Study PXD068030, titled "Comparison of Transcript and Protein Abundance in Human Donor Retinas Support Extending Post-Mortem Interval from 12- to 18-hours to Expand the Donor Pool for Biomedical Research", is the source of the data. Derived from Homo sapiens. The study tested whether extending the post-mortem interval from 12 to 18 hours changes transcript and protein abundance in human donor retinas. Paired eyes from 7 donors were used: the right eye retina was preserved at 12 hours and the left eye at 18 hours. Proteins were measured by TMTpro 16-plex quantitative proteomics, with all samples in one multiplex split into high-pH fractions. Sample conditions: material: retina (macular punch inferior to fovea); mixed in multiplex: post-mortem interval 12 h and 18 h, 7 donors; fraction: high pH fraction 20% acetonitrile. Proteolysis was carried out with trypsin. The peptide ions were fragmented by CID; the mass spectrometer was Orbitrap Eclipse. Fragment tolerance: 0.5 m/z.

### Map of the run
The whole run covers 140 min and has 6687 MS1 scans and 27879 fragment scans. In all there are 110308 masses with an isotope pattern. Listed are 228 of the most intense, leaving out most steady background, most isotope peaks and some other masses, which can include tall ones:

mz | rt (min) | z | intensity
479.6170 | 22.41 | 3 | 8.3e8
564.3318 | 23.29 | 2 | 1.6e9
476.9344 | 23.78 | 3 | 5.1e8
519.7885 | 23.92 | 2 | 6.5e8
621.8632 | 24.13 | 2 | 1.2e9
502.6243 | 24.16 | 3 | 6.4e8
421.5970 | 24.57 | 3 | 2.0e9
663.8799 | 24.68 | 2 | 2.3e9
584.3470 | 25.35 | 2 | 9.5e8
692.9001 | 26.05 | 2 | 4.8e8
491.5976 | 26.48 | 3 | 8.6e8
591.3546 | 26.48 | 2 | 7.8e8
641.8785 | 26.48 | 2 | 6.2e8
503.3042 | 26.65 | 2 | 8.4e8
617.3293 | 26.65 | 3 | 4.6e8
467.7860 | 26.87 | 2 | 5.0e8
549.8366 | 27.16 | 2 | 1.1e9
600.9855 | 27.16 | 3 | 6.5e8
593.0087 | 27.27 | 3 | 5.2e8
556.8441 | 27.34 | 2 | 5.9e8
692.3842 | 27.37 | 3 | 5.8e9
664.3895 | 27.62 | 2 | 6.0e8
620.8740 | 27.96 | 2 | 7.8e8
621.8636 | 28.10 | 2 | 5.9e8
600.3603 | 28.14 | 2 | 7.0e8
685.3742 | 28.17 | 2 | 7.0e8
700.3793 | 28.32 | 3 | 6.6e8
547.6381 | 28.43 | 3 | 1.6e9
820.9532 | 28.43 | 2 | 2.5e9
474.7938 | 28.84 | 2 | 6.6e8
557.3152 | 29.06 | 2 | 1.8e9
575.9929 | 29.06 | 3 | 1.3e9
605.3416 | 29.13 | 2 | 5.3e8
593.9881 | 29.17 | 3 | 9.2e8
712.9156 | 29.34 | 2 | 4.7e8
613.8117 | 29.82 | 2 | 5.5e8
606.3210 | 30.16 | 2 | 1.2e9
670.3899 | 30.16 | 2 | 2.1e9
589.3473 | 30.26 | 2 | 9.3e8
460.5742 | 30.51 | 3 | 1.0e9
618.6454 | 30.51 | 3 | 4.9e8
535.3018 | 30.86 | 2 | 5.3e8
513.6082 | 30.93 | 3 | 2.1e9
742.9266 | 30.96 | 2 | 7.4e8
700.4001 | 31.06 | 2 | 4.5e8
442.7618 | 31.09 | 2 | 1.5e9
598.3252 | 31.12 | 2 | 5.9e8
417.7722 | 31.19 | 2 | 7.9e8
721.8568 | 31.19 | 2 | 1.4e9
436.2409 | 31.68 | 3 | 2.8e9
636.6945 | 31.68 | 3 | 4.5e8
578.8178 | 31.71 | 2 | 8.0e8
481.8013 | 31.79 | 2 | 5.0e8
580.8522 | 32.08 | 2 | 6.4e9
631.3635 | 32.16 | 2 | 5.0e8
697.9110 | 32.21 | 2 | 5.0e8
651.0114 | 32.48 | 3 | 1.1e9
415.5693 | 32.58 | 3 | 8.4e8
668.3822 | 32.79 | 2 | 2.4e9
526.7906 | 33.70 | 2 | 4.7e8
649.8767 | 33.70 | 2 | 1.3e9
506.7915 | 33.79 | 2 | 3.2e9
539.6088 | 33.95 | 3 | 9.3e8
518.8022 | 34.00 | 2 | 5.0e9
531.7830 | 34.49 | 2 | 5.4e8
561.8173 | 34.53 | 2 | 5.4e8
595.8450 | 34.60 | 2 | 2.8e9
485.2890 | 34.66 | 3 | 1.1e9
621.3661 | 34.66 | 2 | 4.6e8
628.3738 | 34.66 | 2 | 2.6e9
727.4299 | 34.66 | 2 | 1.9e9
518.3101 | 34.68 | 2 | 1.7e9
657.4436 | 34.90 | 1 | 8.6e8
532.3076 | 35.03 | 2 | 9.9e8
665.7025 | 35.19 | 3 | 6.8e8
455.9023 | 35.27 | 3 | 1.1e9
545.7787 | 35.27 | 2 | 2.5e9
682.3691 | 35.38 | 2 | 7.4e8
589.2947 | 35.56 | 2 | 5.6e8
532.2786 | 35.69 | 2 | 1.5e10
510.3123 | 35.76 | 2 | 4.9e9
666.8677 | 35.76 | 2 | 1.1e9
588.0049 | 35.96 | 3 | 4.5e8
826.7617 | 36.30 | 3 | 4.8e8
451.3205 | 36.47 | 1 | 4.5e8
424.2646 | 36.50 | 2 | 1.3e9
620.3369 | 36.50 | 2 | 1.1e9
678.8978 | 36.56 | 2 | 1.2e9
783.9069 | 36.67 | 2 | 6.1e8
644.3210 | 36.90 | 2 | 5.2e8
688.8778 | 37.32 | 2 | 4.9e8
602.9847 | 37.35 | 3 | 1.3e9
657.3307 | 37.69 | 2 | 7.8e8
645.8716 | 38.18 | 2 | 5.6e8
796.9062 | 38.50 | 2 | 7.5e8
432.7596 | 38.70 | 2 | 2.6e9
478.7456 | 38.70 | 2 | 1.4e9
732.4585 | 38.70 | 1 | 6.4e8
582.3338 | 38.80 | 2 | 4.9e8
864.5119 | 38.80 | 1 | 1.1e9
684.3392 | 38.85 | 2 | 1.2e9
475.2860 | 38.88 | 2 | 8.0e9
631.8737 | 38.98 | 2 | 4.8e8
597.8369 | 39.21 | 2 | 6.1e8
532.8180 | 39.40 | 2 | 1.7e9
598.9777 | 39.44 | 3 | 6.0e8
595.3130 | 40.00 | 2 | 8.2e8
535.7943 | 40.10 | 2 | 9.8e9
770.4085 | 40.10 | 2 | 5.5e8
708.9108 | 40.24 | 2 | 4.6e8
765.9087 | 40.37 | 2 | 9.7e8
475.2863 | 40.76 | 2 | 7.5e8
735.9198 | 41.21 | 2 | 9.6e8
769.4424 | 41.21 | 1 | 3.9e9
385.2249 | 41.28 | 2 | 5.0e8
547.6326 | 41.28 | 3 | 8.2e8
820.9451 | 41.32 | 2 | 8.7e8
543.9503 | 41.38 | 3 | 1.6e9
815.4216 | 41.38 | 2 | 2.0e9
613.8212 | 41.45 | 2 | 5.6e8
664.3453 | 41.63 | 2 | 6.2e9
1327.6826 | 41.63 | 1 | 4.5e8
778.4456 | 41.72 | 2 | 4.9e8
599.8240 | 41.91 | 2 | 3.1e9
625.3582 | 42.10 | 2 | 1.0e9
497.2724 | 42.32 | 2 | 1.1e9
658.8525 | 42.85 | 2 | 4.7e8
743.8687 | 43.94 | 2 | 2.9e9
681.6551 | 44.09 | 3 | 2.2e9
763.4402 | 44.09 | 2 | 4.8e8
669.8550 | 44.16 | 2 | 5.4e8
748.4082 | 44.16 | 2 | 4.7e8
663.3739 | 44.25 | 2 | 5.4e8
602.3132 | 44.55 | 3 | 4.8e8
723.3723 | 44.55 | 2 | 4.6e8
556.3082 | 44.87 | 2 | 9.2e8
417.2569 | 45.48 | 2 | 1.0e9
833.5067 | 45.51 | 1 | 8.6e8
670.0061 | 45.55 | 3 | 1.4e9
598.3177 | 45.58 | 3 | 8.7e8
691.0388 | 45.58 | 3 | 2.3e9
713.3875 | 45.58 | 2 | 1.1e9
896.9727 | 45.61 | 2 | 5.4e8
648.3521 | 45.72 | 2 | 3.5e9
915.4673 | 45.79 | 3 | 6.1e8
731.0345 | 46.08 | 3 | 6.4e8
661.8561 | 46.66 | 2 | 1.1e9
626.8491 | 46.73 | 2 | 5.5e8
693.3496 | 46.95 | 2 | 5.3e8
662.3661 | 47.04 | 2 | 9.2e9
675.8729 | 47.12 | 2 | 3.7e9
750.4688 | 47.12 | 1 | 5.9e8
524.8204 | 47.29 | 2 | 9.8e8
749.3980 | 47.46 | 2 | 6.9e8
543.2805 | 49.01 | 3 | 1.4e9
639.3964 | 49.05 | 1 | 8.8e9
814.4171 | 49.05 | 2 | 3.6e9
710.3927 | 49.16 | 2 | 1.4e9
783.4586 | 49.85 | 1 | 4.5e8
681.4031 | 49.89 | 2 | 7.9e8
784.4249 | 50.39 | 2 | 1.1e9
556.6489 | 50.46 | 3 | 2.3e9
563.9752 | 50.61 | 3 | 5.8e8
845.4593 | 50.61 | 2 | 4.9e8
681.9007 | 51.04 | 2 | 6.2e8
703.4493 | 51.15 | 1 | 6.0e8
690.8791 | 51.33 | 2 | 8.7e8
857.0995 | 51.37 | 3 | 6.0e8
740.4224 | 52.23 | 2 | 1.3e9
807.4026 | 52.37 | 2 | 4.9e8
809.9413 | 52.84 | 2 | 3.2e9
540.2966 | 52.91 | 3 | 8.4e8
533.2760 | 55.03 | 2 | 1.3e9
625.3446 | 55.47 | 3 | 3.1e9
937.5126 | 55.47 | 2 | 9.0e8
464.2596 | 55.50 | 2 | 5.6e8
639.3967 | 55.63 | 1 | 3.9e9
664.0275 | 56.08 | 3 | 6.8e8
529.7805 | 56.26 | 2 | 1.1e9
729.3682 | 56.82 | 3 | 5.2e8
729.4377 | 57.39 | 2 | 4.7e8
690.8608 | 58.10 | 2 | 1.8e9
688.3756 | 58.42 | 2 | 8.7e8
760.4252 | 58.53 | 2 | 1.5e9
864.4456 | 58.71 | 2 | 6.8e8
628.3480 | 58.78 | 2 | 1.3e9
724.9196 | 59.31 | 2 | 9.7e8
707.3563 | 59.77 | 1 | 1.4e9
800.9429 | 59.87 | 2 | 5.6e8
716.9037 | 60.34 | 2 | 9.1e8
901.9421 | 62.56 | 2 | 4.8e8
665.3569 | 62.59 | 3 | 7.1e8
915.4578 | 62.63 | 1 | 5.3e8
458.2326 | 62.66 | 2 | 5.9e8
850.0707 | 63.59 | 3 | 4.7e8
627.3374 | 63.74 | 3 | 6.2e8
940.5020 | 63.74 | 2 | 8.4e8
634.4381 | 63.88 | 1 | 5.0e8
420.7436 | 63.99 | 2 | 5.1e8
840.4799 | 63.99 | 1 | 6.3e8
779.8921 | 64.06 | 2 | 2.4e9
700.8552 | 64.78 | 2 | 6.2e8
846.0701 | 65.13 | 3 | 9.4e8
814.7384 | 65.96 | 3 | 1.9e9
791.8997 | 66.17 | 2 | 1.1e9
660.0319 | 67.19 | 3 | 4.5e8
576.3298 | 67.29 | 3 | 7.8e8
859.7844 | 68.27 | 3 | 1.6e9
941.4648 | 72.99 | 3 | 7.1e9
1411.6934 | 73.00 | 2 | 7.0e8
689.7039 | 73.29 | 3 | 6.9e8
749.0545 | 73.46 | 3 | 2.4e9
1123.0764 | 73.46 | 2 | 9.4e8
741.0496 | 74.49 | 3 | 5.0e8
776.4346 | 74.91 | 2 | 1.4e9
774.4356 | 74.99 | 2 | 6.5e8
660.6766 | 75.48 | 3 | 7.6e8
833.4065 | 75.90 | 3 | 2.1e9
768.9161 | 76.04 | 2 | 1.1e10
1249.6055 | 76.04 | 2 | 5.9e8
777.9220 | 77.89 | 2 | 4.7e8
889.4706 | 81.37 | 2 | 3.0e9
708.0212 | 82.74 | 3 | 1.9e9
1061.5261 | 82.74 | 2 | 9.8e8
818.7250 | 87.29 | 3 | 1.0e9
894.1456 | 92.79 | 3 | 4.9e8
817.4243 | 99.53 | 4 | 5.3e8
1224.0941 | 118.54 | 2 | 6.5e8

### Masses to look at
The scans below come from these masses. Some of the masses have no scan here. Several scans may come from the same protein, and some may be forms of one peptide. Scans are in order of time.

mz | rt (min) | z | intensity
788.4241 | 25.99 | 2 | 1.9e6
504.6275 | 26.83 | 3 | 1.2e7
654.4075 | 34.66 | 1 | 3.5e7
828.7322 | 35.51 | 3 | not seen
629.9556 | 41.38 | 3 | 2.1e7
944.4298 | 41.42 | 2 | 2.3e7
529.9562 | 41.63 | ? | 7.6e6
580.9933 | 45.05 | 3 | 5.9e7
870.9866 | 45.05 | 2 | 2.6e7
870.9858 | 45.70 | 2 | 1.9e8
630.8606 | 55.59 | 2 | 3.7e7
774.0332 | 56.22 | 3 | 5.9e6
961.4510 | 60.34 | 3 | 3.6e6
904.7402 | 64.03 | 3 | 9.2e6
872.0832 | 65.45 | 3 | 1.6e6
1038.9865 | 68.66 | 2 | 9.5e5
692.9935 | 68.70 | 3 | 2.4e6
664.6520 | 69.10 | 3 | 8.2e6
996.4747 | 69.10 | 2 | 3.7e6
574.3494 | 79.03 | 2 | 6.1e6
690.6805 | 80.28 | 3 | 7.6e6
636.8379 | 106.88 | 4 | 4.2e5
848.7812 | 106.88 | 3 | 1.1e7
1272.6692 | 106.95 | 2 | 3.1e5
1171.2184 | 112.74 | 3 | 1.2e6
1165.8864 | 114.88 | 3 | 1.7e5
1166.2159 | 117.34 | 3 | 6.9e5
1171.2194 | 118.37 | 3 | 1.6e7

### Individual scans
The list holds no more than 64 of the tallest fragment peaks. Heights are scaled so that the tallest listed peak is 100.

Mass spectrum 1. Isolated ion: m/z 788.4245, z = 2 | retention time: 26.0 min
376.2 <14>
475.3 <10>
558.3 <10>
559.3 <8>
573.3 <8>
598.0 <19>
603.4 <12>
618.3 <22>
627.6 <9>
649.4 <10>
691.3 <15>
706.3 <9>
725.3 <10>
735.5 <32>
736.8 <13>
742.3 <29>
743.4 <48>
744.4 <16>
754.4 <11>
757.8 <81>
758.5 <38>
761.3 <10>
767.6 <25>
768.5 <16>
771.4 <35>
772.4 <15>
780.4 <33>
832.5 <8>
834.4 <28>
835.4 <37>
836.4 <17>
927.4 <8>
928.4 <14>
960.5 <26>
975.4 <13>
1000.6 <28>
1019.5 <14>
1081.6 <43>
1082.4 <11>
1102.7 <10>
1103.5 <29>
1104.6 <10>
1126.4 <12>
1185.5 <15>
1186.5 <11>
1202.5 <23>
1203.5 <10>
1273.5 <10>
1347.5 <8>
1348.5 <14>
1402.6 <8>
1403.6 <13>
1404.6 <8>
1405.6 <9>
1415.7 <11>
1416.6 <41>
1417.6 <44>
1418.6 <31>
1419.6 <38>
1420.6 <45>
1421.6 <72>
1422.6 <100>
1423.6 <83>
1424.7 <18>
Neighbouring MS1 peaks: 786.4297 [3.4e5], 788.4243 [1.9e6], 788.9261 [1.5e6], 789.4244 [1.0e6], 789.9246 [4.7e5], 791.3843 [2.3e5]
What each peak is:
  558.3 y5
  742.3 y7
  927.4 y9
  649.4 b4
  706.3 b5
  834.4 b6
  1202.5 b10
  1273.5 b11
  725.3 y7-17
  1000.6 b8-18
  1185.5 b10-17
  780.4 precursor-17^2+
  1186.5 b10-17 iso1
  1203.5 b10 iso1
Candidates:
- (+304.21)-SGSLGQPSPSAQR 90%

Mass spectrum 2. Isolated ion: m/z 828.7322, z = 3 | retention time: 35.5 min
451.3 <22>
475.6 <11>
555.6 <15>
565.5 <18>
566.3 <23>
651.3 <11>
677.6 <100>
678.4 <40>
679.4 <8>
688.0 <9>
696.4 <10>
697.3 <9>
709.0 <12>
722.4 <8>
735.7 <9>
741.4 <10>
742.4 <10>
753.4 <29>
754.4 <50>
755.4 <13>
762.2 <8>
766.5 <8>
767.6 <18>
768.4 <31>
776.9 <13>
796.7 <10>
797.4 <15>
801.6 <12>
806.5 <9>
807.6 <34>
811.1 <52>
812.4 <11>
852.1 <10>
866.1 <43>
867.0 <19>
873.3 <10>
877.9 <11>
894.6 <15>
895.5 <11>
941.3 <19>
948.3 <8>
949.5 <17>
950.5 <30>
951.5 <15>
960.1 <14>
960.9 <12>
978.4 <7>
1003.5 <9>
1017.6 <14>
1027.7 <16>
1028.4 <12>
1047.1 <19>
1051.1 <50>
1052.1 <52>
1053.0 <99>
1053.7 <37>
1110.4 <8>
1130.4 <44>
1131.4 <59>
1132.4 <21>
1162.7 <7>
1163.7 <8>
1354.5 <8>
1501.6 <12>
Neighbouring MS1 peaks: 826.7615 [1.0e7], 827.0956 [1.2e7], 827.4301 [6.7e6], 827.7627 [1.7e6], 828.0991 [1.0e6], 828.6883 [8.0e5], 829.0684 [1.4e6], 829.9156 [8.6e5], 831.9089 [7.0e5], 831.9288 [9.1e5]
What each peak is:
  451.3 y1
  566.3 y2
  754.4 y4
  950.5 y6
  1110.4 y7
  1354.5 y9
  677.6 y9^2+
  806.5 y11^2+
  978.4 y14^2+
  873.3 b5
  1130.4 b7
  688.0 b9^2+
  866.1 b12^2+
  894.6 b13^2+
  960.1 b14^2+
  1017.6 b15^2+
  797.4 y11-18^2+
  741.4 b4-17
  807.6 b11-18^2+
  755.4 y4 iso1
  951.5 y6 iso1
Candidates:
- (+304.21)-HSQTDQEPM(+15.99)C(+57.02)PVGMN(+0.98)K(+304.21) 98%

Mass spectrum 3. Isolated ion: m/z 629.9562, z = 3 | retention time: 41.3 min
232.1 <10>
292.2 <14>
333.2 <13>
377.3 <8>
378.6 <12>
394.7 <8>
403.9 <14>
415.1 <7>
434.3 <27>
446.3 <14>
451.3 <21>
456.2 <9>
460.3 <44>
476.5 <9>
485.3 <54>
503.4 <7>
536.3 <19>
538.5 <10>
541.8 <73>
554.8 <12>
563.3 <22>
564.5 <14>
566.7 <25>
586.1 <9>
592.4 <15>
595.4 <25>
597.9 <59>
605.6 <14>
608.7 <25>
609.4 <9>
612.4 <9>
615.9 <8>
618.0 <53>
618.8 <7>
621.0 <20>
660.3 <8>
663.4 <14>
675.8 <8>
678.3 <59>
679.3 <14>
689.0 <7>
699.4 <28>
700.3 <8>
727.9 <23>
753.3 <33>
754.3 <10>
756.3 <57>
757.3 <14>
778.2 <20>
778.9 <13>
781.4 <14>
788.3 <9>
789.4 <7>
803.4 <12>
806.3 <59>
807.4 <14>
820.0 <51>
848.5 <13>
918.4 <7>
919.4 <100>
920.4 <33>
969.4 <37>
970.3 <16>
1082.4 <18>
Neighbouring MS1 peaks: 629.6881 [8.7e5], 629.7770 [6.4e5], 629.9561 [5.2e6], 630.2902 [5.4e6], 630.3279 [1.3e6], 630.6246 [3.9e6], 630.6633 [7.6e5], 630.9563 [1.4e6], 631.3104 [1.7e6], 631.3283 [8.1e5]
What each peak is:
  232.1 y2
  333.2 y3
  434.3 y4
  563.3 y5
  678.3 y6
  806.3 y7
  403.9 y7^2+
  969.4 y8
  485.3 y8^2+
  566.7 y9^2+
  595.4 y10^2+
  536.3 b2
  699.4 b3
  756.3 b4
  919.4 b5
  460.3 b5^2+
  1082.4 b6
  541.8 b6^2+
  663.4 b8^2+
  727.9 b9^2+
  778.2 b10^2+
  660.3 y6-18
  788.3 y7-18
  394.7 y7-18^2+
  820.0 b11-18^2+
  848.5 b12-18^2+
  679.3 y6 iso1
  700.3 b3 iso1
  757.3 b4 iso1
  807.4 y7 iso1
  920.4 b5 iso1
  970.3 y8 iso1
Candidates:
- (+304.21)-C(+57.02)AYGYYQDETTGR 99%

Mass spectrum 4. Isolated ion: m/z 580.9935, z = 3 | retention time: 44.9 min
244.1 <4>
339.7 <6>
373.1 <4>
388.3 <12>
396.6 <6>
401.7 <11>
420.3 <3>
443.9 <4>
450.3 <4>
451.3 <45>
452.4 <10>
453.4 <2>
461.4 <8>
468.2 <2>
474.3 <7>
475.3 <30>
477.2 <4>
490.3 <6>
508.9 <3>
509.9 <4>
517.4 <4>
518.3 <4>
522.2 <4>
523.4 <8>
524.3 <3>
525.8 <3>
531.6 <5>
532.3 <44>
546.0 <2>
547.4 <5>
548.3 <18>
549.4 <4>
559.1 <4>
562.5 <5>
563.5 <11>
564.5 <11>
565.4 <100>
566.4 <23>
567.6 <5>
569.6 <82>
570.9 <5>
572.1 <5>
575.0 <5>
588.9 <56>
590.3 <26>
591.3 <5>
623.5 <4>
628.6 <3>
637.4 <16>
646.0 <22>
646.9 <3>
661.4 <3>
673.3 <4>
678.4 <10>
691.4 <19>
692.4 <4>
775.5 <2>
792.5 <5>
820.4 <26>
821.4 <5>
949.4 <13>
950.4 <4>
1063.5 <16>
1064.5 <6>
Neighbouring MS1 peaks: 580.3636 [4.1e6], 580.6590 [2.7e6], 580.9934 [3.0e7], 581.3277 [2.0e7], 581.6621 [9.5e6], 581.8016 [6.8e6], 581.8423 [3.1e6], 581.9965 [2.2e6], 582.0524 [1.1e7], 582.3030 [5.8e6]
What each peak is:
  451.3 y1
  792.5 y4
  548.3 b2
  949.4 b6
  475.3 b6^2+
  547.4 y2-17
  646.0 b9^2+ or y9-18^2+
  452.4 y1 iso1
  549.4 b2 iso1
  950.4 b6 iso1
Candidates:
- (+304.21)-QDDQTGDLIK(+304.21) 99%

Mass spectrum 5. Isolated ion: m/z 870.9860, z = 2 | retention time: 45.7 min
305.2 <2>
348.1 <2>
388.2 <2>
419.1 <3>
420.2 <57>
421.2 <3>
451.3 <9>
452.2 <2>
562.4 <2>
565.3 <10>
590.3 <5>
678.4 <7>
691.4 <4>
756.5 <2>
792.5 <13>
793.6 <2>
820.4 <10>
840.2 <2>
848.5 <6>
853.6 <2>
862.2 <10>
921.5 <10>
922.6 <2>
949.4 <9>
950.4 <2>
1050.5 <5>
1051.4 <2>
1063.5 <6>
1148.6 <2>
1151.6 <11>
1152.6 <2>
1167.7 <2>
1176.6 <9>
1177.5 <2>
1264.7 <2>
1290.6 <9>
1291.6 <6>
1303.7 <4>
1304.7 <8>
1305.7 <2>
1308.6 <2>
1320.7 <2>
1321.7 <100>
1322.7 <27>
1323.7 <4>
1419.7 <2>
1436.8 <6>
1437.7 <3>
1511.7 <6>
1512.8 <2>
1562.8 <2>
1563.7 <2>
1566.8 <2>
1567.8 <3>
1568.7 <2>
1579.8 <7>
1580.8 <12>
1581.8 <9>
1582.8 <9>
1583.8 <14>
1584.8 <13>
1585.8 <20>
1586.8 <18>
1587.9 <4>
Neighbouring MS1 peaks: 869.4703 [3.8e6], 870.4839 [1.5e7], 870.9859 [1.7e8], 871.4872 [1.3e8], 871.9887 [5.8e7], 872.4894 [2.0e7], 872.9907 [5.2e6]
Same neutral mass as scan 4, in a different charge state. The peaks in common include that scan's b6, y1 and y4.
What each peak is:
  451.3 y1
  792.5 y4
  1308.6 y9
  949.4 b6
  1290.6 b9
  1176.6 y8-17
  921.5 a6
  862.2 precursor-18^2+
  452.2 y1 iso1
  793.6 y4 iso1
  950.4 b6 iso1
Candidates:
- (+304.21)-QDDQTGDLIK(+304.21) 70%
- something unlisted 30%

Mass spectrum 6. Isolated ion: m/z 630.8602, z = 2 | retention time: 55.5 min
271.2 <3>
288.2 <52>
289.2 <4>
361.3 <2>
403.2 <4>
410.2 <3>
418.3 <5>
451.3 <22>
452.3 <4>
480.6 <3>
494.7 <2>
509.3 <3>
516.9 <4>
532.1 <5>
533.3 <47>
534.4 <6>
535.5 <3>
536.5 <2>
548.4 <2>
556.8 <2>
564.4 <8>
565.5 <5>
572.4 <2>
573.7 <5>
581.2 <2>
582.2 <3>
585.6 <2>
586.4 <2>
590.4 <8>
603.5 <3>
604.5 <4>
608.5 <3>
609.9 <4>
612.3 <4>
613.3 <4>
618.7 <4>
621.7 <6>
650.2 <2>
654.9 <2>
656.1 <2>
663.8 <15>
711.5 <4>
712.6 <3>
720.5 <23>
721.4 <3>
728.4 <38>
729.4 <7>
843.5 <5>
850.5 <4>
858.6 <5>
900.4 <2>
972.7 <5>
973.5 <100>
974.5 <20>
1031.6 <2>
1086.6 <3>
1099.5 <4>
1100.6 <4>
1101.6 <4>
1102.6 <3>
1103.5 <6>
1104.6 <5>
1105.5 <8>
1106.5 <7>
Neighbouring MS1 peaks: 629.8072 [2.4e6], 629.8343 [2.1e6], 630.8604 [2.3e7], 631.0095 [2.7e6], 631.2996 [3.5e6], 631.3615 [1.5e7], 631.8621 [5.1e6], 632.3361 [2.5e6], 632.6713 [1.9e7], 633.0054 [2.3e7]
What each peak is:
  288.2 y2
  403.2 y3
  728.4 y6
  843.5 y7
  418.3 b1
  533.3 b2
  858.6 b5
  973.5 b6
  1086.6 b7
  271.2 y2-17
  612.3 y5-17
  604.5 a3
  534.4 b2 iso1
  974.5 b6 iso1
Candidates:
- (+304.21)-LDVPEDLR 98%

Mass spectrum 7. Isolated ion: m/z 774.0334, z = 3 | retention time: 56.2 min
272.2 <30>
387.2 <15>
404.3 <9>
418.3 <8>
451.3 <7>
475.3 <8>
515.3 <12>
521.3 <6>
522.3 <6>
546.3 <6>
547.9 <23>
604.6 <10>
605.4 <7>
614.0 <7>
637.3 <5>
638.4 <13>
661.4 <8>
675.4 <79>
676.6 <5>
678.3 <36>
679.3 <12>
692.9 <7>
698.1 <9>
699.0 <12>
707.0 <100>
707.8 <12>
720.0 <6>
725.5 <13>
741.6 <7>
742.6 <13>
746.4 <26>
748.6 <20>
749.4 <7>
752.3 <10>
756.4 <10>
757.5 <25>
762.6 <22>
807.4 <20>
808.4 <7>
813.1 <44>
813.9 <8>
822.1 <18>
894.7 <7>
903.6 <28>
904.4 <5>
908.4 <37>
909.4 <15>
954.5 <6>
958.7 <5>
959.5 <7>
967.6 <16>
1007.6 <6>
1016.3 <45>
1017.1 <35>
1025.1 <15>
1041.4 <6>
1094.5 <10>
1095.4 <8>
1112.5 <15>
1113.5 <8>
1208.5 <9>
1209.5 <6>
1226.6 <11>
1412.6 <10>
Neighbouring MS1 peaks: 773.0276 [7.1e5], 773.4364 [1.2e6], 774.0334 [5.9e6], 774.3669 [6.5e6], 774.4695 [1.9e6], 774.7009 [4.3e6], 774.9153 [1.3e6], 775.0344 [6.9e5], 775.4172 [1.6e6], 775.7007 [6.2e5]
What each peak is:
  272.2 y2
  387.2 y3
  515.3 y4
  678.3 y5
  807.4 y6
  908.4 y7
  1094.5 y8
  1208.5 y9
  404.3 b1
  475.3 b2
  638.4 b3
  725.5 b4
  954.5 b6
  1041.4 b7
  1112.5 b8
  1226.6 b9
  614.0 b9^2+
  1412.6 b10
  707.0 b10^2+
  757.5 b11^2+
  822.1 b12^2+
  903.6 b13^2+
  967.6 b14^2+
  1025.1 b15^2+
  698.1 b10-18^2+
  748.6 b11-18^2+
  813.1 b12-18^2+
  1016.3 b15-18^2+
  547.9 y8^2+ or b8-18^2+
  604.6 y9^2+ or b9-18^2+
  679.3 y5 iso1
  808.4 y6 iso1
  909.4 y7 iso1
  1095.4 y8 iso1
  1113.5 b8 iso1
  1209.5 y9 iso1
Candidates:
- (+304.21)-VAYSNDSANWTEYQDPR 99%

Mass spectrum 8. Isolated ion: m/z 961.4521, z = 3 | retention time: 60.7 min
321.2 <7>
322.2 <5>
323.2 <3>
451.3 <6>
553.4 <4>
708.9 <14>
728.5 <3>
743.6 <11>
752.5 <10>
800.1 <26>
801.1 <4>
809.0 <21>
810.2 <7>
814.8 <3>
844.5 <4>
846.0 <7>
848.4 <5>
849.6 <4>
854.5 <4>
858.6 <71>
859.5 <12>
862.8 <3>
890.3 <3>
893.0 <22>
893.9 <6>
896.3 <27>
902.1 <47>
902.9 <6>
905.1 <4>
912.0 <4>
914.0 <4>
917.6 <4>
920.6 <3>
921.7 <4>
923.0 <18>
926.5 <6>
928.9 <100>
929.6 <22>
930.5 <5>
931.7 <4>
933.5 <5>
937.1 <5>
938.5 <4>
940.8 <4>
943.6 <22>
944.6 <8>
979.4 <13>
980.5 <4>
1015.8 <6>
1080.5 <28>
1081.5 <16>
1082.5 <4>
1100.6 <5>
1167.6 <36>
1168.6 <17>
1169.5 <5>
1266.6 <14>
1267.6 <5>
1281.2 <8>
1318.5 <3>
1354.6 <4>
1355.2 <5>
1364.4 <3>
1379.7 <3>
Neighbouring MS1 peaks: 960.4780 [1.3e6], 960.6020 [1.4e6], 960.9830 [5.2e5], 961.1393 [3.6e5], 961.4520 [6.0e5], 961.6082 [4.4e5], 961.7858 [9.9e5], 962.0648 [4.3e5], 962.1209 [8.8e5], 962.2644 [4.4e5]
What each peak is:
  926.5 y7
  1080.5 y9
  1167.6 y10
  1266.6 y11
  1379.7 y12
  708.9 b12^2+
  752.5 b13^2+
  809.0 b14^2+
  858.6 b15^2+
  902.1 b16^2+
  979.4 b18^2+
  1281.2 b23^2+
  1354.6 b24^2+
  743.6 b13-18^2+
  800.1 b14-18^2+
  893.0 b16-18^2+
  1081.5 y9 iso1
  1168.6 y10 iso1
  1267.6 y11 iso1
Candidates:
- (+304.21)-MHTAAGDEGGGQSLVSPGSC(+57.02)LEDFR 90%

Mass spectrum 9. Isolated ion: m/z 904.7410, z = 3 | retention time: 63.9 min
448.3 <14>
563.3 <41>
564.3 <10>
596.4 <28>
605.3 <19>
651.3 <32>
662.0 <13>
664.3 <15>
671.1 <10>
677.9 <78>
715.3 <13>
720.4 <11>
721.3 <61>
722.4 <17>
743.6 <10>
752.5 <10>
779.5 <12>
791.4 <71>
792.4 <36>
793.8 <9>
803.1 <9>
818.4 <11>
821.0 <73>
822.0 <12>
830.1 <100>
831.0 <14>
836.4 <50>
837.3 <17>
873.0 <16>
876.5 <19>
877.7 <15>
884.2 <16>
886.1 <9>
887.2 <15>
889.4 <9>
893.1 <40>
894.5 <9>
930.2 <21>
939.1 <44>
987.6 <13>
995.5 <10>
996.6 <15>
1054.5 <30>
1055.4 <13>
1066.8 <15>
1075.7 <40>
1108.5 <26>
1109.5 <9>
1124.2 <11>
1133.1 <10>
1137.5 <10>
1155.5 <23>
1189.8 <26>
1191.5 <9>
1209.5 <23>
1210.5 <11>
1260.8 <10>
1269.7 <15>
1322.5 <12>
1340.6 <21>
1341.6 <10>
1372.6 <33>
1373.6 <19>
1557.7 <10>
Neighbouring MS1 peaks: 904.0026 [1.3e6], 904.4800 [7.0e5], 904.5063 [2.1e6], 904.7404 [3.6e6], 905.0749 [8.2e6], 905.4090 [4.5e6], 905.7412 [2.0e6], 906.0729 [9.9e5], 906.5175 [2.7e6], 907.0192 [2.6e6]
What each peak is:
  448.3 y3
  563.3 y4
  664.3 y5
  721.3 y6
  836.4 y7
  1054.5 y9
  1155.5 y10
  1340.6 y12
  671.1 y12^2+
  752.5 y13^2+
  803.1 y14^2+
  651.3 b3
  995.5 b6
  1108.5 b7
  1209.5 b8
  1372.6 b9
  715.3 b10^2+
  1557.7 b11
  779.5 b11^2+
  830.1 b12^2+
  939.1 b14^2+
  996.6 b15^2+
  1075.7 b17^2+
  1133.1 b18^2+
  1189.8 b19^2+
  1269.7 b20^2+
  889.4 y8-18
  1137.5 y10-18
  1322.5 y12-18
  1191.5 b8-18
  821.0 b12-18^2+
  894.5 b13-18^2+
  987.6 b15-18^2+
  1124.2 b18-18^2+
  1260.8 b20-18^2+
  720.4 a4
  564.3 y4 iso1
  722.4 y6 iso1
  837.3 y7 iso1
  1055.4 y9 iso1
  1109.5 b7 iso1
  1210.5 b8 iso1
  1341.6 y12 iso1
  1373.6 b9 iso1
Candidates:
- (+304.21)-GC(+57.02)EPSC(+57.02)LTYGQTFADGTDLC(+57.02)R 99%

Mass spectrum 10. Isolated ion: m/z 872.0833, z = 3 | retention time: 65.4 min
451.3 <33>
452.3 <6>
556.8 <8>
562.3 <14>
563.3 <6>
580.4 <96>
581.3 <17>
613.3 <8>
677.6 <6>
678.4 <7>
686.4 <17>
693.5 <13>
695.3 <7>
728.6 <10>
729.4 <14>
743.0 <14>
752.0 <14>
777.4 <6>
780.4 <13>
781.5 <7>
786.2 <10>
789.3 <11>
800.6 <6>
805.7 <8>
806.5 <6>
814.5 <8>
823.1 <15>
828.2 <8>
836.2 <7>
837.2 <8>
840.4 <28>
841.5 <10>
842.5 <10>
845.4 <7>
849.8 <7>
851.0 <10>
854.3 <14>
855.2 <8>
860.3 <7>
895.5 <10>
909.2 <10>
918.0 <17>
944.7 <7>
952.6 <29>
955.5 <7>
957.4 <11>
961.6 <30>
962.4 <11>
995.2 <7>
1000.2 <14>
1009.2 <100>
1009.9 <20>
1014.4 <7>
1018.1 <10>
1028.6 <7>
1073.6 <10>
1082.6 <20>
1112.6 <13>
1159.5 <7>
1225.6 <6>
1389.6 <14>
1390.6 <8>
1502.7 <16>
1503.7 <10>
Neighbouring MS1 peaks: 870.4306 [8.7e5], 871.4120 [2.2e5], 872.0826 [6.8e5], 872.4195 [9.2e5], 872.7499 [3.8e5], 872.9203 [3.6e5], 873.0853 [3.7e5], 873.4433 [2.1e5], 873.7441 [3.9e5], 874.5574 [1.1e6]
What each peak is:
  451.3 y1
  580.4 y2
  693.5 y3
  895.5 y5
  1112.6 y7
  556.8 y7^2+
  1225.6 y8
  613.3 y8^2+
  728.6 y10^2+
  562.3 b2
  840.4 b4
  955.5 b5
  1159.5 b7
  1389.6 b9
  695.3 b9^2+
  1502.7 b10
  752.0 b10^2+
  860.3 b12^2+
  918.0 b13^2+
  961.6 b14^2+
  686.4 b9-18^2+
  743.0 b10-18^2+
  952.6 b14-18^2+
  1009.2 b15-18^2+
  1073.6 b16-18^2+
  780.4 y4 or b11^2+
  1018.1 b15^2+ or y15-18^2+
  1082.6 b16^2+ or y16-18^2+
  452.3 y1 iso1
  581.3 y2 iso1
  841.5 b4 iso1
  1390.6 b9 iso1
  1503.7 b10 iso1
Candidates:
- (+304.21)-QEFMDGM(+15.99)TELGC(+57.02)DSIEK(+304.21) 85%
- (+304.21)-QEFM(+15.99)DGMTELGC(+57.02)DSIEK(+304.21) 10%
Same sequence; the site is what is uncertain.

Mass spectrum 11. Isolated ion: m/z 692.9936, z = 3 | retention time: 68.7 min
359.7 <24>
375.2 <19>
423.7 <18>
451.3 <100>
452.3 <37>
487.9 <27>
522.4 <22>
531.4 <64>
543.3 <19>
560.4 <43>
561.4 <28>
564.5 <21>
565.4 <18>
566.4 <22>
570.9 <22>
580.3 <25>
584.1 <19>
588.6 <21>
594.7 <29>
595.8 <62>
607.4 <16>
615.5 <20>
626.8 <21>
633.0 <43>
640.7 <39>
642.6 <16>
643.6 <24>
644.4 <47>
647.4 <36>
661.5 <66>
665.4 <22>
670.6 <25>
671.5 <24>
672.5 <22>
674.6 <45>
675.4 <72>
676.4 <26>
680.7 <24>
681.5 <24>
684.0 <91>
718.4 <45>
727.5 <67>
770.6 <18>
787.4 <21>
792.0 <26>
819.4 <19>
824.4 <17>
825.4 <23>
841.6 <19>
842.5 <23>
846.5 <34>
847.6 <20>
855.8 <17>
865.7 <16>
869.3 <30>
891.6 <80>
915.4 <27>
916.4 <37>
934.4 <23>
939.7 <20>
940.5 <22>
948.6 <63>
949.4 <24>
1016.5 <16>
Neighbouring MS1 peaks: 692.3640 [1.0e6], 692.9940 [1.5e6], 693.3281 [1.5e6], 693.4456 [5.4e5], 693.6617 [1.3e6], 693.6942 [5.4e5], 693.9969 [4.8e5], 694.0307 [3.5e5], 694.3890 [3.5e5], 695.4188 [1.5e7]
What each peak is:
  869.3 y7
  1016.5 y8
  647.4 b3
  718.4 b4
  846.5 b5
  531.4 b7^2+
  727.5 b10^2+
  792.0 b11^2+
  891.6 b13^2+
  948.6 b14^2+
  595.8 b8-18^2+
  847.6 b5 iso1
Candidates:
- (+304.21)-DNLAQQSFNMEQANY 90%

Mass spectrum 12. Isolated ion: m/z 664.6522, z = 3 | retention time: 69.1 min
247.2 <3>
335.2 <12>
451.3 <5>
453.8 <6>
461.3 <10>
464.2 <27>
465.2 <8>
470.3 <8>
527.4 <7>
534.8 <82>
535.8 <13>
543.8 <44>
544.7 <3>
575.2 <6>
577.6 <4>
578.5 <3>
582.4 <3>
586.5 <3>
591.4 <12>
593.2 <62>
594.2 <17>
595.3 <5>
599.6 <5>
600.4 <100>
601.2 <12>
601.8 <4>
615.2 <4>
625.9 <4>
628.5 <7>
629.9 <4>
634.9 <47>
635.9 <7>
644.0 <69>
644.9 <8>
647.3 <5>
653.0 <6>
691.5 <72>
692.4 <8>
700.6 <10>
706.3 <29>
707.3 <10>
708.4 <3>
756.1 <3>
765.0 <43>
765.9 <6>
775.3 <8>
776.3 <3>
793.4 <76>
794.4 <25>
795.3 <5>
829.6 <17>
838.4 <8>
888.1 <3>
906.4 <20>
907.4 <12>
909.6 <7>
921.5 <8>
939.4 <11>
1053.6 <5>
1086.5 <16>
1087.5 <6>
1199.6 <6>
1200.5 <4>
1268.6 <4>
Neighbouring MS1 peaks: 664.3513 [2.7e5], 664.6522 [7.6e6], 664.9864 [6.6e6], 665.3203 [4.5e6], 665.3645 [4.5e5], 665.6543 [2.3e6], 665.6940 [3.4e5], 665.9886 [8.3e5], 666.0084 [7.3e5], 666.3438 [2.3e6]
What each peak is:
  335.2 y2
  464.2 y3
  593.2 y4
  706.3 y5
  793.4 y6
  906.4 y7
  453.8 y7^2+
  1053.6 y8
  527.4 y8^2+
  838.4 b5
  939.4 b6
  470.3 b6^2+
  1086.5 b7
  543.8 b7^2+
  1199.6 b8
  600.4 b8^2+
  644.0 b9^2+
  700.6 b10^2+
  765.0 b11^2+
  829.6 b12^2+
  909.6 b13^2+
  575.2 y4-18
  775.3 y6-18
  921.5 b6-18
  534.8 b7-18^2+
  591.4 b8-18^2+
  634.9 b9-18^2+
  691.5 b10-18^2+
  465.2 y3 iso1
  594.2 y4 iso1
  707.3 y5 iso1
  794.4 y6 iso1
  907.4 y7 iso1
  1087.5 b7 iso1
  1200.5 b8 iso1
Candidates:
- (+304.21)-MADSETFISLEEC(+57.02)R 99%

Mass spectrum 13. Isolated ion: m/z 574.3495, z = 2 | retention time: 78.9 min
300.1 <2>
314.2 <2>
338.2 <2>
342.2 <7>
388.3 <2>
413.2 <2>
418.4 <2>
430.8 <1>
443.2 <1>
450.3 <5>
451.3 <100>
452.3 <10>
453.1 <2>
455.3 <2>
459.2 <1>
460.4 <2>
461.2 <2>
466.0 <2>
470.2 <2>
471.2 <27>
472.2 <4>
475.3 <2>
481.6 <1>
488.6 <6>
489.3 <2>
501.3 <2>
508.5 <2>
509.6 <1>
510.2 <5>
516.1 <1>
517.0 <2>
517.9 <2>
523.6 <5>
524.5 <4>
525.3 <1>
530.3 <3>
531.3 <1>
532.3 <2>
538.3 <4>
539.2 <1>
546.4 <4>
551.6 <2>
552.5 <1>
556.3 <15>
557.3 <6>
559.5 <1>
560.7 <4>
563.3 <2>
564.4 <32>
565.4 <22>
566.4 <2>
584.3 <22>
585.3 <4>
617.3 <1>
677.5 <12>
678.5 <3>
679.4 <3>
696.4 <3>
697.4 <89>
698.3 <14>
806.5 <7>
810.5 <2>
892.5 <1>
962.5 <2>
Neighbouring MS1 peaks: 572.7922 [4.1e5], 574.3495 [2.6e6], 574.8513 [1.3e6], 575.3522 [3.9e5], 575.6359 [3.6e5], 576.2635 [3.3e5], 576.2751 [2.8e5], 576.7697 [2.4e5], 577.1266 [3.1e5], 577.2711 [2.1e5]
What each peak is:
  338.2 y2
  451.3 y3
  564.4 y4
  584.3 b3
  697.4 b4
  810.5 b5
  679.4 b4-18
  556.3 a3
  452.3 y3 iso1
  585.3 b3 iso1
  698.3 b4 iso1
Candidates:
- (+304.21)-HAALLYR 65%
- something unlisted 35%

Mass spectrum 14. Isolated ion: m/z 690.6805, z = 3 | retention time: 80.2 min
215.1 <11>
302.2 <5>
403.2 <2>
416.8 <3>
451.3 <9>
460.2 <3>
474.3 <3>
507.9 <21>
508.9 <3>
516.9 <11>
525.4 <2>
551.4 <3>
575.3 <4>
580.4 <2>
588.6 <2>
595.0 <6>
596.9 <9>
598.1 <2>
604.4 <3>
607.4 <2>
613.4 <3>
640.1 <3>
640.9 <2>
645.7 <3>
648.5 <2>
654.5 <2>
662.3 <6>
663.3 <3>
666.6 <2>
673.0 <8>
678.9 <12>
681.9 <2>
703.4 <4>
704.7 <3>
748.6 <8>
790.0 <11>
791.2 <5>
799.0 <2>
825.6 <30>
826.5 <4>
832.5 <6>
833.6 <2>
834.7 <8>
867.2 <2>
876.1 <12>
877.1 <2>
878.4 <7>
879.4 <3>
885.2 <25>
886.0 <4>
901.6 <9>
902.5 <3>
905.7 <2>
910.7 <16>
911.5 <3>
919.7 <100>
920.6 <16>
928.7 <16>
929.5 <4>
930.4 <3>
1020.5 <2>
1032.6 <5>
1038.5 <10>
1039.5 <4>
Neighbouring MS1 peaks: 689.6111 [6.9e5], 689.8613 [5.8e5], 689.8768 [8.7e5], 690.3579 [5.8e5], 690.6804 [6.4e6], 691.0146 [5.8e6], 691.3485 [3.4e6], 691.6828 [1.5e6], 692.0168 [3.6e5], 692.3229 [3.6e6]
What each peak is:
  215.1 y2
  302.2 y3
  403.2 y4
  474.3 y5
  575.3 y6
  662.3 y7
  878.4 y9
  1038.5 y10
  604.4 b3
  703.4 b4
  832.5 b5
  1032.6 b7
  516.9 b7^2+
  596.9 b8^2+
  748.6 b11^2+
  799.0 b12^2+
  834.7 b13^2+
  885.2 b14^2+
  928.7 b15^2+
  901.6 b6-18
  790.0 b12-18^2+
  825.6 b13-18^2+
  876.1 b14-18^2+
  919.7 b15-18^2+ or b6
  663.3 y7 iso1
  833.6 b5 iso1
  879.4 y9 iso1
  902.5 b6-18 iso1
  1039.5 y10 iso1
Candidates:
- (+304.21)-ADLVESLC(+57.02)SESTATSPV 99%

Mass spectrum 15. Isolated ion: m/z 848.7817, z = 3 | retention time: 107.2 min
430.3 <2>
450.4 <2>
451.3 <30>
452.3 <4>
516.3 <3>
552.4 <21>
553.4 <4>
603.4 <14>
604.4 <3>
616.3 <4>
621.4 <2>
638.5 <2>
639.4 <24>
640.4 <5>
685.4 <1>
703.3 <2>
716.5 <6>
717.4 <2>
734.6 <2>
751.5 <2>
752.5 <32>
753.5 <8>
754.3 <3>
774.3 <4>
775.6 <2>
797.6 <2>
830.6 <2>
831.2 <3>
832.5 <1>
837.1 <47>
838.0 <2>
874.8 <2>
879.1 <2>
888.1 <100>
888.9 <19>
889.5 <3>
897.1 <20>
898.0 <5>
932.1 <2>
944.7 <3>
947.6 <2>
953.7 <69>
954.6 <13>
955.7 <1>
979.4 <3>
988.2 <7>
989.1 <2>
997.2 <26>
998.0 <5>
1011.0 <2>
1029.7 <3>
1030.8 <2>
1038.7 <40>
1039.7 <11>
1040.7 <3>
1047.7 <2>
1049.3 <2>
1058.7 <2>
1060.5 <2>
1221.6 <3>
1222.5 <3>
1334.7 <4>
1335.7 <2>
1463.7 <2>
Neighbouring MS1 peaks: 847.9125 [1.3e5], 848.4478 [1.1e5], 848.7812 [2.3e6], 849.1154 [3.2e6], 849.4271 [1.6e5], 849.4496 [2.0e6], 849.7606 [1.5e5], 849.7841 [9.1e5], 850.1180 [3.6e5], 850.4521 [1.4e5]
What each peak is:
  451.3 y1
  552.4 y2
  639.4 y3
  752.5 y4
  1029.7 y15^2+
  430.3 b4
  616.3 b6
  979.4 b9
  1221.6 b11
  1334.7 b12
  1463.7 b13
  897.1 b16^2+
  953.7 b17^2+
  997.2 b18^2+
  888.1 b16-18^2+
  944.7 b17-18^2+
  988.2 b18-18^2+
  1038.7 b19-18^2+
  452.3 y1 iso1
  553.4 y2 iso1
  640.4 y3 iso1
  753.5 y4 iso1
  1222.5 b11 iso1
  1335.7 b12 iso1
Candidates:
- TSQIGESFEEILEETVISTK(+304.21) 99%

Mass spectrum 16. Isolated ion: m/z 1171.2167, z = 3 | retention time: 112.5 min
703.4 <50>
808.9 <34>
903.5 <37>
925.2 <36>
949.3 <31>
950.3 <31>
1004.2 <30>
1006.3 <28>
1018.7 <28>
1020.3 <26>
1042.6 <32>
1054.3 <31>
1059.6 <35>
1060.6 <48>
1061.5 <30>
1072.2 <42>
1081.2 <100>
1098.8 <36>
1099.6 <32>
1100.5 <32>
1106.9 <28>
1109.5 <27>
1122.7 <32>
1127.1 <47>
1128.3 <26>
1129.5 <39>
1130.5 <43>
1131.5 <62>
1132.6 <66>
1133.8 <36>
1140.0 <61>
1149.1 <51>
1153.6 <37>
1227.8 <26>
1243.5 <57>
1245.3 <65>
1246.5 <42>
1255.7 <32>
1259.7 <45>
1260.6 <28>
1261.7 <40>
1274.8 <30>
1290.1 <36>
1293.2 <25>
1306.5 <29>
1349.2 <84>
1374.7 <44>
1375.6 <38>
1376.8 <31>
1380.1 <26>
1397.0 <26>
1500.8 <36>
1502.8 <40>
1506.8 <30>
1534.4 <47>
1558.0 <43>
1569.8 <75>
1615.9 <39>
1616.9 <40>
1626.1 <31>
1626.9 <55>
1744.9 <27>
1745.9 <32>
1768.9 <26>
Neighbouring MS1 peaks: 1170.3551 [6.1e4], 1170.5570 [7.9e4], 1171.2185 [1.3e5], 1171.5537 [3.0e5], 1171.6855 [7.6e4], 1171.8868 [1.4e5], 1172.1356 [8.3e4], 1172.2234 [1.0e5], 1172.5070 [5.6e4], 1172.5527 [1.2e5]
What each peak is:
  703.4 y6
  1059.6 y9
  1130.5 y10
  949.3 y16^2+
  1127.1 y19^2+
  903.5 b5
  1018.7 b6
  1131.5 b7
  1259.7 b8
  1502.8 b10
  1615.9 b11
  1744.9 b12
  1004.2 b14^2+
  1626.1 b25^2+
  1374.7 y12 or b9
  1260.6 b8 iso1
  1616.9 b11 iso1
  1745.9 b12 iso1
Candidates:
- (+304.21)-IDQIEDLQDQLEDM(+15.99)MEDANEIQEALSR 70%
- (+304.21)-IDQIEDLQDQLEDMM(+15.99)EDANEIQEALSR 20%
Same sequence; the site is what is uncertain.

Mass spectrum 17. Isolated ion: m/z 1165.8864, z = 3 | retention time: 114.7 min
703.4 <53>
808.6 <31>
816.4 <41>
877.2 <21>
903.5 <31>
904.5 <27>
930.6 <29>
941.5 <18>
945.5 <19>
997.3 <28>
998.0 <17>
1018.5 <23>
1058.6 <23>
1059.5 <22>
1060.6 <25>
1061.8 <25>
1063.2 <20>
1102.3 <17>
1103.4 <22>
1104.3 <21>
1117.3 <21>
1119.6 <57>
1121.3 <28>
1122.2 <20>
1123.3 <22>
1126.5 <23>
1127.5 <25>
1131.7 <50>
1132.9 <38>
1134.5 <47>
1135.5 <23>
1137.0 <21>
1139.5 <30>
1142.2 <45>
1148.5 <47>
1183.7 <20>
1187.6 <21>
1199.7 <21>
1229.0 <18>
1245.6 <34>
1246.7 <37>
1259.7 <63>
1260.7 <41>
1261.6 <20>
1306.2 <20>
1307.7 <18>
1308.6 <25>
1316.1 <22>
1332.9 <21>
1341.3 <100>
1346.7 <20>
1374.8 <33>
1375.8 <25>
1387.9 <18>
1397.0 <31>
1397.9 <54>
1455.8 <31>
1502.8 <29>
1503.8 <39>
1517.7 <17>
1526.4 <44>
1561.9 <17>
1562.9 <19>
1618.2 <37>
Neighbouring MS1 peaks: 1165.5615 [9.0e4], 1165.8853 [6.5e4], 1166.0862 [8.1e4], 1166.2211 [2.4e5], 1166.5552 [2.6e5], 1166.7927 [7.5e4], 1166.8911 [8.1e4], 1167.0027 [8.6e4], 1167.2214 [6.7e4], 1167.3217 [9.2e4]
What each peak is:
  703.4 y6
  816.4 y7
  945.5 y8
  1059.5 y9
  1245.6 y11
  903.5 b5
  1018.5 b6
  1131.7 b7
  1259.7 b8
  1502.8 b10
  930.6 b13^2+
  1126.5 b16^2+
  1397.0 b21^2+
  1618.2 b25^2+
  1346.7 a9
  1061.8 b15^2+ or y18^2+
  1374.8 b9 or y12
  1260.7 b8 iso1
Candidates:
- (+304.21)-IDQIEDLQDQLEDMMEDANEIQEALSR 90%

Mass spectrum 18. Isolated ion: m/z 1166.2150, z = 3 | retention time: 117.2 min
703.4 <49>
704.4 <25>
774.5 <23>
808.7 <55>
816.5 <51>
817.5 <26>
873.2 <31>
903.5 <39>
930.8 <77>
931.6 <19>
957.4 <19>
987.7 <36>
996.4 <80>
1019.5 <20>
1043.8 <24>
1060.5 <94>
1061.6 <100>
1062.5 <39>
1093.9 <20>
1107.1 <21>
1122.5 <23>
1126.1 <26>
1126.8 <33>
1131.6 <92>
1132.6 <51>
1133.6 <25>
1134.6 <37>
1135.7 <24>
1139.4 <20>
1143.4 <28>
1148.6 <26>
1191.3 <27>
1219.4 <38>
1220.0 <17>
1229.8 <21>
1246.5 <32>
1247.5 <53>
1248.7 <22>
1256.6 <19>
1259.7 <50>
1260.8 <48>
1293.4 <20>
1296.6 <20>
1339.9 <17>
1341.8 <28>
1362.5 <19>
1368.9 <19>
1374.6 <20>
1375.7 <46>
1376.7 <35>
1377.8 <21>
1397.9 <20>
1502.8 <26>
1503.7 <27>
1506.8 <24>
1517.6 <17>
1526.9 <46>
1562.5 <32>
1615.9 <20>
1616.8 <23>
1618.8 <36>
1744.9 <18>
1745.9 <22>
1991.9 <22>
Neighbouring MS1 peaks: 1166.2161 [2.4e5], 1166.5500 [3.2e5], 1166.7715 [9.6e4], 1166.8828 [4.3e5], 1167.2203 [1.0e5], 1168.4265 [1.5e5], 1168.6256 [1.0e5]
Against scan 17, the neutral mass is about 0.99 Da heavier. The peaks in common include that scan's b5, b8, b10, b13^2+, b16^2+, y6 and y7.
What each peak is:
  703.4 y6
  816.5 y7
  1060.5 y9
  1246.5 y11
  1375.7 y12
  1362.5 y23^2+
  774.5 b4
  903.5 b5
  1259.7 b8
  1374.6 b9
  1502.8 b10
  1615.9 b11
  1744.9 b12
  930.8 b13^2+
  996.4 b14^2+
  1061.6 b15^2+
  1126.1 b16^2+
  1219.4 b18^2+
  1397.9 b21^2+
  1131.6 b7 or y10
  704.4 y6 iso1
  817.5 y7 iso1
  1260.8 b8 iso1
  1376.7 y12 iso1
  1503.7 b10 iso1
  1616.8 b11 iso1
  1745.9 b12 iso1
Candidates:
- (+304.21)-IDQIEDLQDQLEDMMEDAN(+0.98)EIQEALSR 75%
- (+304.21)-IDQIEDLQDQLEDMMEDANEIQ(+0.98)EALSR 5%
- something unlisted 20%
Same sequence; the site is what is uncertain.

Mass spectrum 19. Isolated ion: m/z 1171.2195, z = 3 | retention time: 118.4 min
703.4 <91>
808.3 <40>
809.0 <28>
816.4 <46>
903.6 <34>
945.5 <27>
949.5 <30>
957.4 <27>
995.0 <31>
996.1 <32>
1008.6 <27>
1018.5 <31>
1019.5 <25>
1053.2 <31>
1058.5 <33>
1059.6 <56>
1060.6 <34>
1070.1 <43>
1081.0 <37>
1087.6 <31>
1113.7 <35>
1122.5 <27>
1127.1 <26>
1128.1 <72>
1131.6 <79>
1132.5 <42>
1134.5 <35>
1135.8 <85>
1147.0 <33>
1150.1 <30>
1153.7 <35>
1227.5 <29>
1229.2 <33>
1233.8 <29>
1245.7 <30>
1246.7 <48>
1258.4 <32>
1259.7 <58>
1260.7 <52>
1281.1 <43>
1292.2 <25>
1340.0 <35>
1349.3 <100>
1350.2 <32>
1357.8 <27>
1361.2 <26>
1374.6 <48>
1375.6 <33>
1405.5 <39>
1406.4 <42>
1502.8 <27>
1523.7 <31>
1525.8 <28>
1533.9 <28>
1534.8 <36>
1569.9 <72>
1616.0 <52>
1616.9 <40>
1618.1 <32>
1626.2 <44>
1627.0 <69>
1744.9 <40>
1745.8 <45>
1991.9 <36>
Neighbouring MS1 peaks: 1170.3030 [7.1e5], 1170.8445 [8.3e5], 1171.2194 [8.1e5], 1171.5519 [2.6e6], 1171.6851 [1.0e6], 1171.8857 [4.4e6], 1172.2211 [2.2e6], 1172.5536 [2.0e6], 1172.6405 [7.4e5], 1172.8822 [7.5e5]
Compared with scan 17, the neutral mass is about 16.00 Da heavier. Recurring here: scan 17's b7, b8, b10, y6, y7, y8, y9 and y11. Moved by the same mass, divided by the ion's charge: scan 17's b25^2+ to 1626.2.
What each peak is:
  703.4 y6
  816.4 y7
  945.5 y8
  1059.6 y9
  1245.7 y11
  1374.6 y12
  1127.1 y19^2+
  903.6 b5
  1018.5 b6
  1131.6 b7
  1259.7 b8
  1502.8 b10
  1616.0 b11
  1744.9 b12
  996.1 b14^2+
  1405.5 b21^2+
  1533.9 b23^2+
  1626.2 b25^2+
  1227.5 b18^2+ or y11-18
  1357.8 b9-17 or y12-17
  1019.5 b6 iso1
  1060.6 y9 iso1
  1132.5 b7 iso1
  1260.7 b8 iso1
  1375.6 y12 iso1
  1616.9 b11 iso1
  1745.8 b12 iso1
Candidates:
- (+304.21)-IDQIEDLQDQLEDMM(+15.99)EDANEIQEALSR 75%
- (+304.21)-IDQIEDLQDQLEDM(+15.99)MEDANEIQEALSR 25%
Same sequence; the site is what is uncertain.

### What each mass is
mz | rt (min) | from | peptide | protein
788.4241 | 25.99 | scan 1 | (+304.21)-SGSLGQPSPSAQR | TNS1
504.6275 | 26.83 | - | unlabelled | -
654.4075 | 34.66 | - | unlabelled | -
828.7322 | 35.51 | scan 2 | (+304.21)-HSQTDQEPM(+15.99)C(+57.02)PVGMN(+0.98)K(+304.21) | COL4A2
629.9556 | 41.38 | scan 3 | (+304.21)-C(+57.02)AYGYYQDETTGR | NGFR
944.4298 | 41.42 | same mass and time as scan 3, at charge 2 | (+304.21)-C(+57.02)AYGYYQDETTGR | NGFR
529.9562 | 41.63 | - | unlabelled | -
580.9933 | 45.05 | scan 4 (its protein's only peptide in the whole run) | (+304.21)-QDDQTGDLIK(+304.21) | EIF2AK4 (rests on one peptide)
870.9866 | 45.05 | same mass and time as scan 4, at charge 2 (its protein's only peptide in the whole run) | (+304.21)-QDDQTGDLIK(+304.21) | EIF2AK4 (rests on one peptide)
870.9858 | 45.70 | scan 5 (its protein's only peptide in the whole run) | (+304.21)-QDDQTGDLIK(+304.21) (uncertain) | EIF2AK4, if the peptide is right (rests on one peptide)
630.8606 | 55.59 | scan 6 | (+304.21)-LDVPEDLR | FMR1
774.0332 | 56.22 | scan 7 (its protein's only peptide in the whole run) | (+304.21)-VAYSNDSANWTEYQDPR | MFGE8 (rests on one peptide)
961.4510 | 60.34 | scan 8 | (+304.21)-MHTAAGDEGGGQSLVSPGSC(+57.02)LEDFR | COL4A2
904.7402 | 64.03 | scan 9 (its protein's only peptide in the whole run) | (+304.21)-GC(+57.02)EPSC(+57.02)LTYGQTFADGTDLC(+57.02)R | RTBDN (rests on one peptide)
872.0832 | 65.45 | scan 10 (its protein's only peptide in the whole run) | (+304.21)-QEFMDGM(+15.99)TELGC(+57.02)DSIEK(+304.21) (site uncertain) | DCUN1D1 (rests on one peptide)
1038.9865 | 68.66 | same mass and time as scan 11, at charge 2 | (+304.21)-DNLAQQSFNMEQANY | CHMP5
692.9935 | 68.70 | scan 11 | (+304.21)-DNLAQQSFNMEQANY | CHMP5
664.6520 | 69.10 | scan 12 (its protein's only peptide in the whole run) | (+304.21)-MADSETFISLEEC(+57.02)R | FBXO22 (rests on one peptide)
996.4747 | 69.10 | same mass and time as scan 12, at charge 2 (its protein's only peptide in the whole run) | (+304.21)-MADSETFISLEEC(+57.02)R | FBXO22 (rests on one peptide)
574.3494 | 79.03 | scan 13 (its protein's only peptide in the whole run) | (+304.21)-HAALLYR (uncertain) | ACOX3, if the peptide is right (rests on one peptide)
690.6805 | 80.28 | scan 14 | (+304.21)-ADLVESLC(+57.02)SESTATSPV | NGFR
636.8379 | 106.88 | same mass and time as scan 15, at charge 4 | TSQIGESFEEILEETVISTK(+304.21) | INA
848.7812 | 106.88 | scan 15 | TSQIGESFEEILEETVISTK(+304.21) | INA
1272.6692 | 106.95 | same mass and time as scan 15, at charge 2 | TSQIGESFEEILEETVISTK(+304.21) | INA
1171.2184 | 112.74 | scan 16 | (+304.21)-IDQIEDLQDQLEDM(+15.99)MEDANEIQEALSR (site uncertain) | CHMP5
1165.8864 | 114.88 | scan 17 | (+304.21)-IDQIEDLQDQLEDMMEDANEIQEALSR | CHMP5
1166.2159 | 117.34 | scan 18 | (+304.21)-IDQIEDLQDQLEDMMEDAN(+0.98)EIQEALSR (uncertain) | CHMP5, if the peptide is right
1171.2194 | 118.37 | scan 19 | (+304.21)-IDQIEDLQDQLEDMM(+15.99)EDANEIQEALSR (site uncertain) | CHMP5

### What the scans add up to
- Scans 2 and 8: 2 peptides of Collagen alpha-2(IV) chain (COL4A2, P08572). These scans cover residues 1495-1510 and 1627-1651 of its 1712 residues.
- Scans 3 and 14: 2 peptides of Tumor necrosis factor receptor superfamily member 16 (NGFR, P08138). These scans cover residues 109-121 and 411-427 of its 427 residues.
- Scans 11, 16, 17 and 19: 2 peptides of Charged multivesicular body protein 5 (CHMP5, Q9NZZ3). These scans cover residues 80-94 and 125-151 of its 219 residues. Scan 18 may belong here too.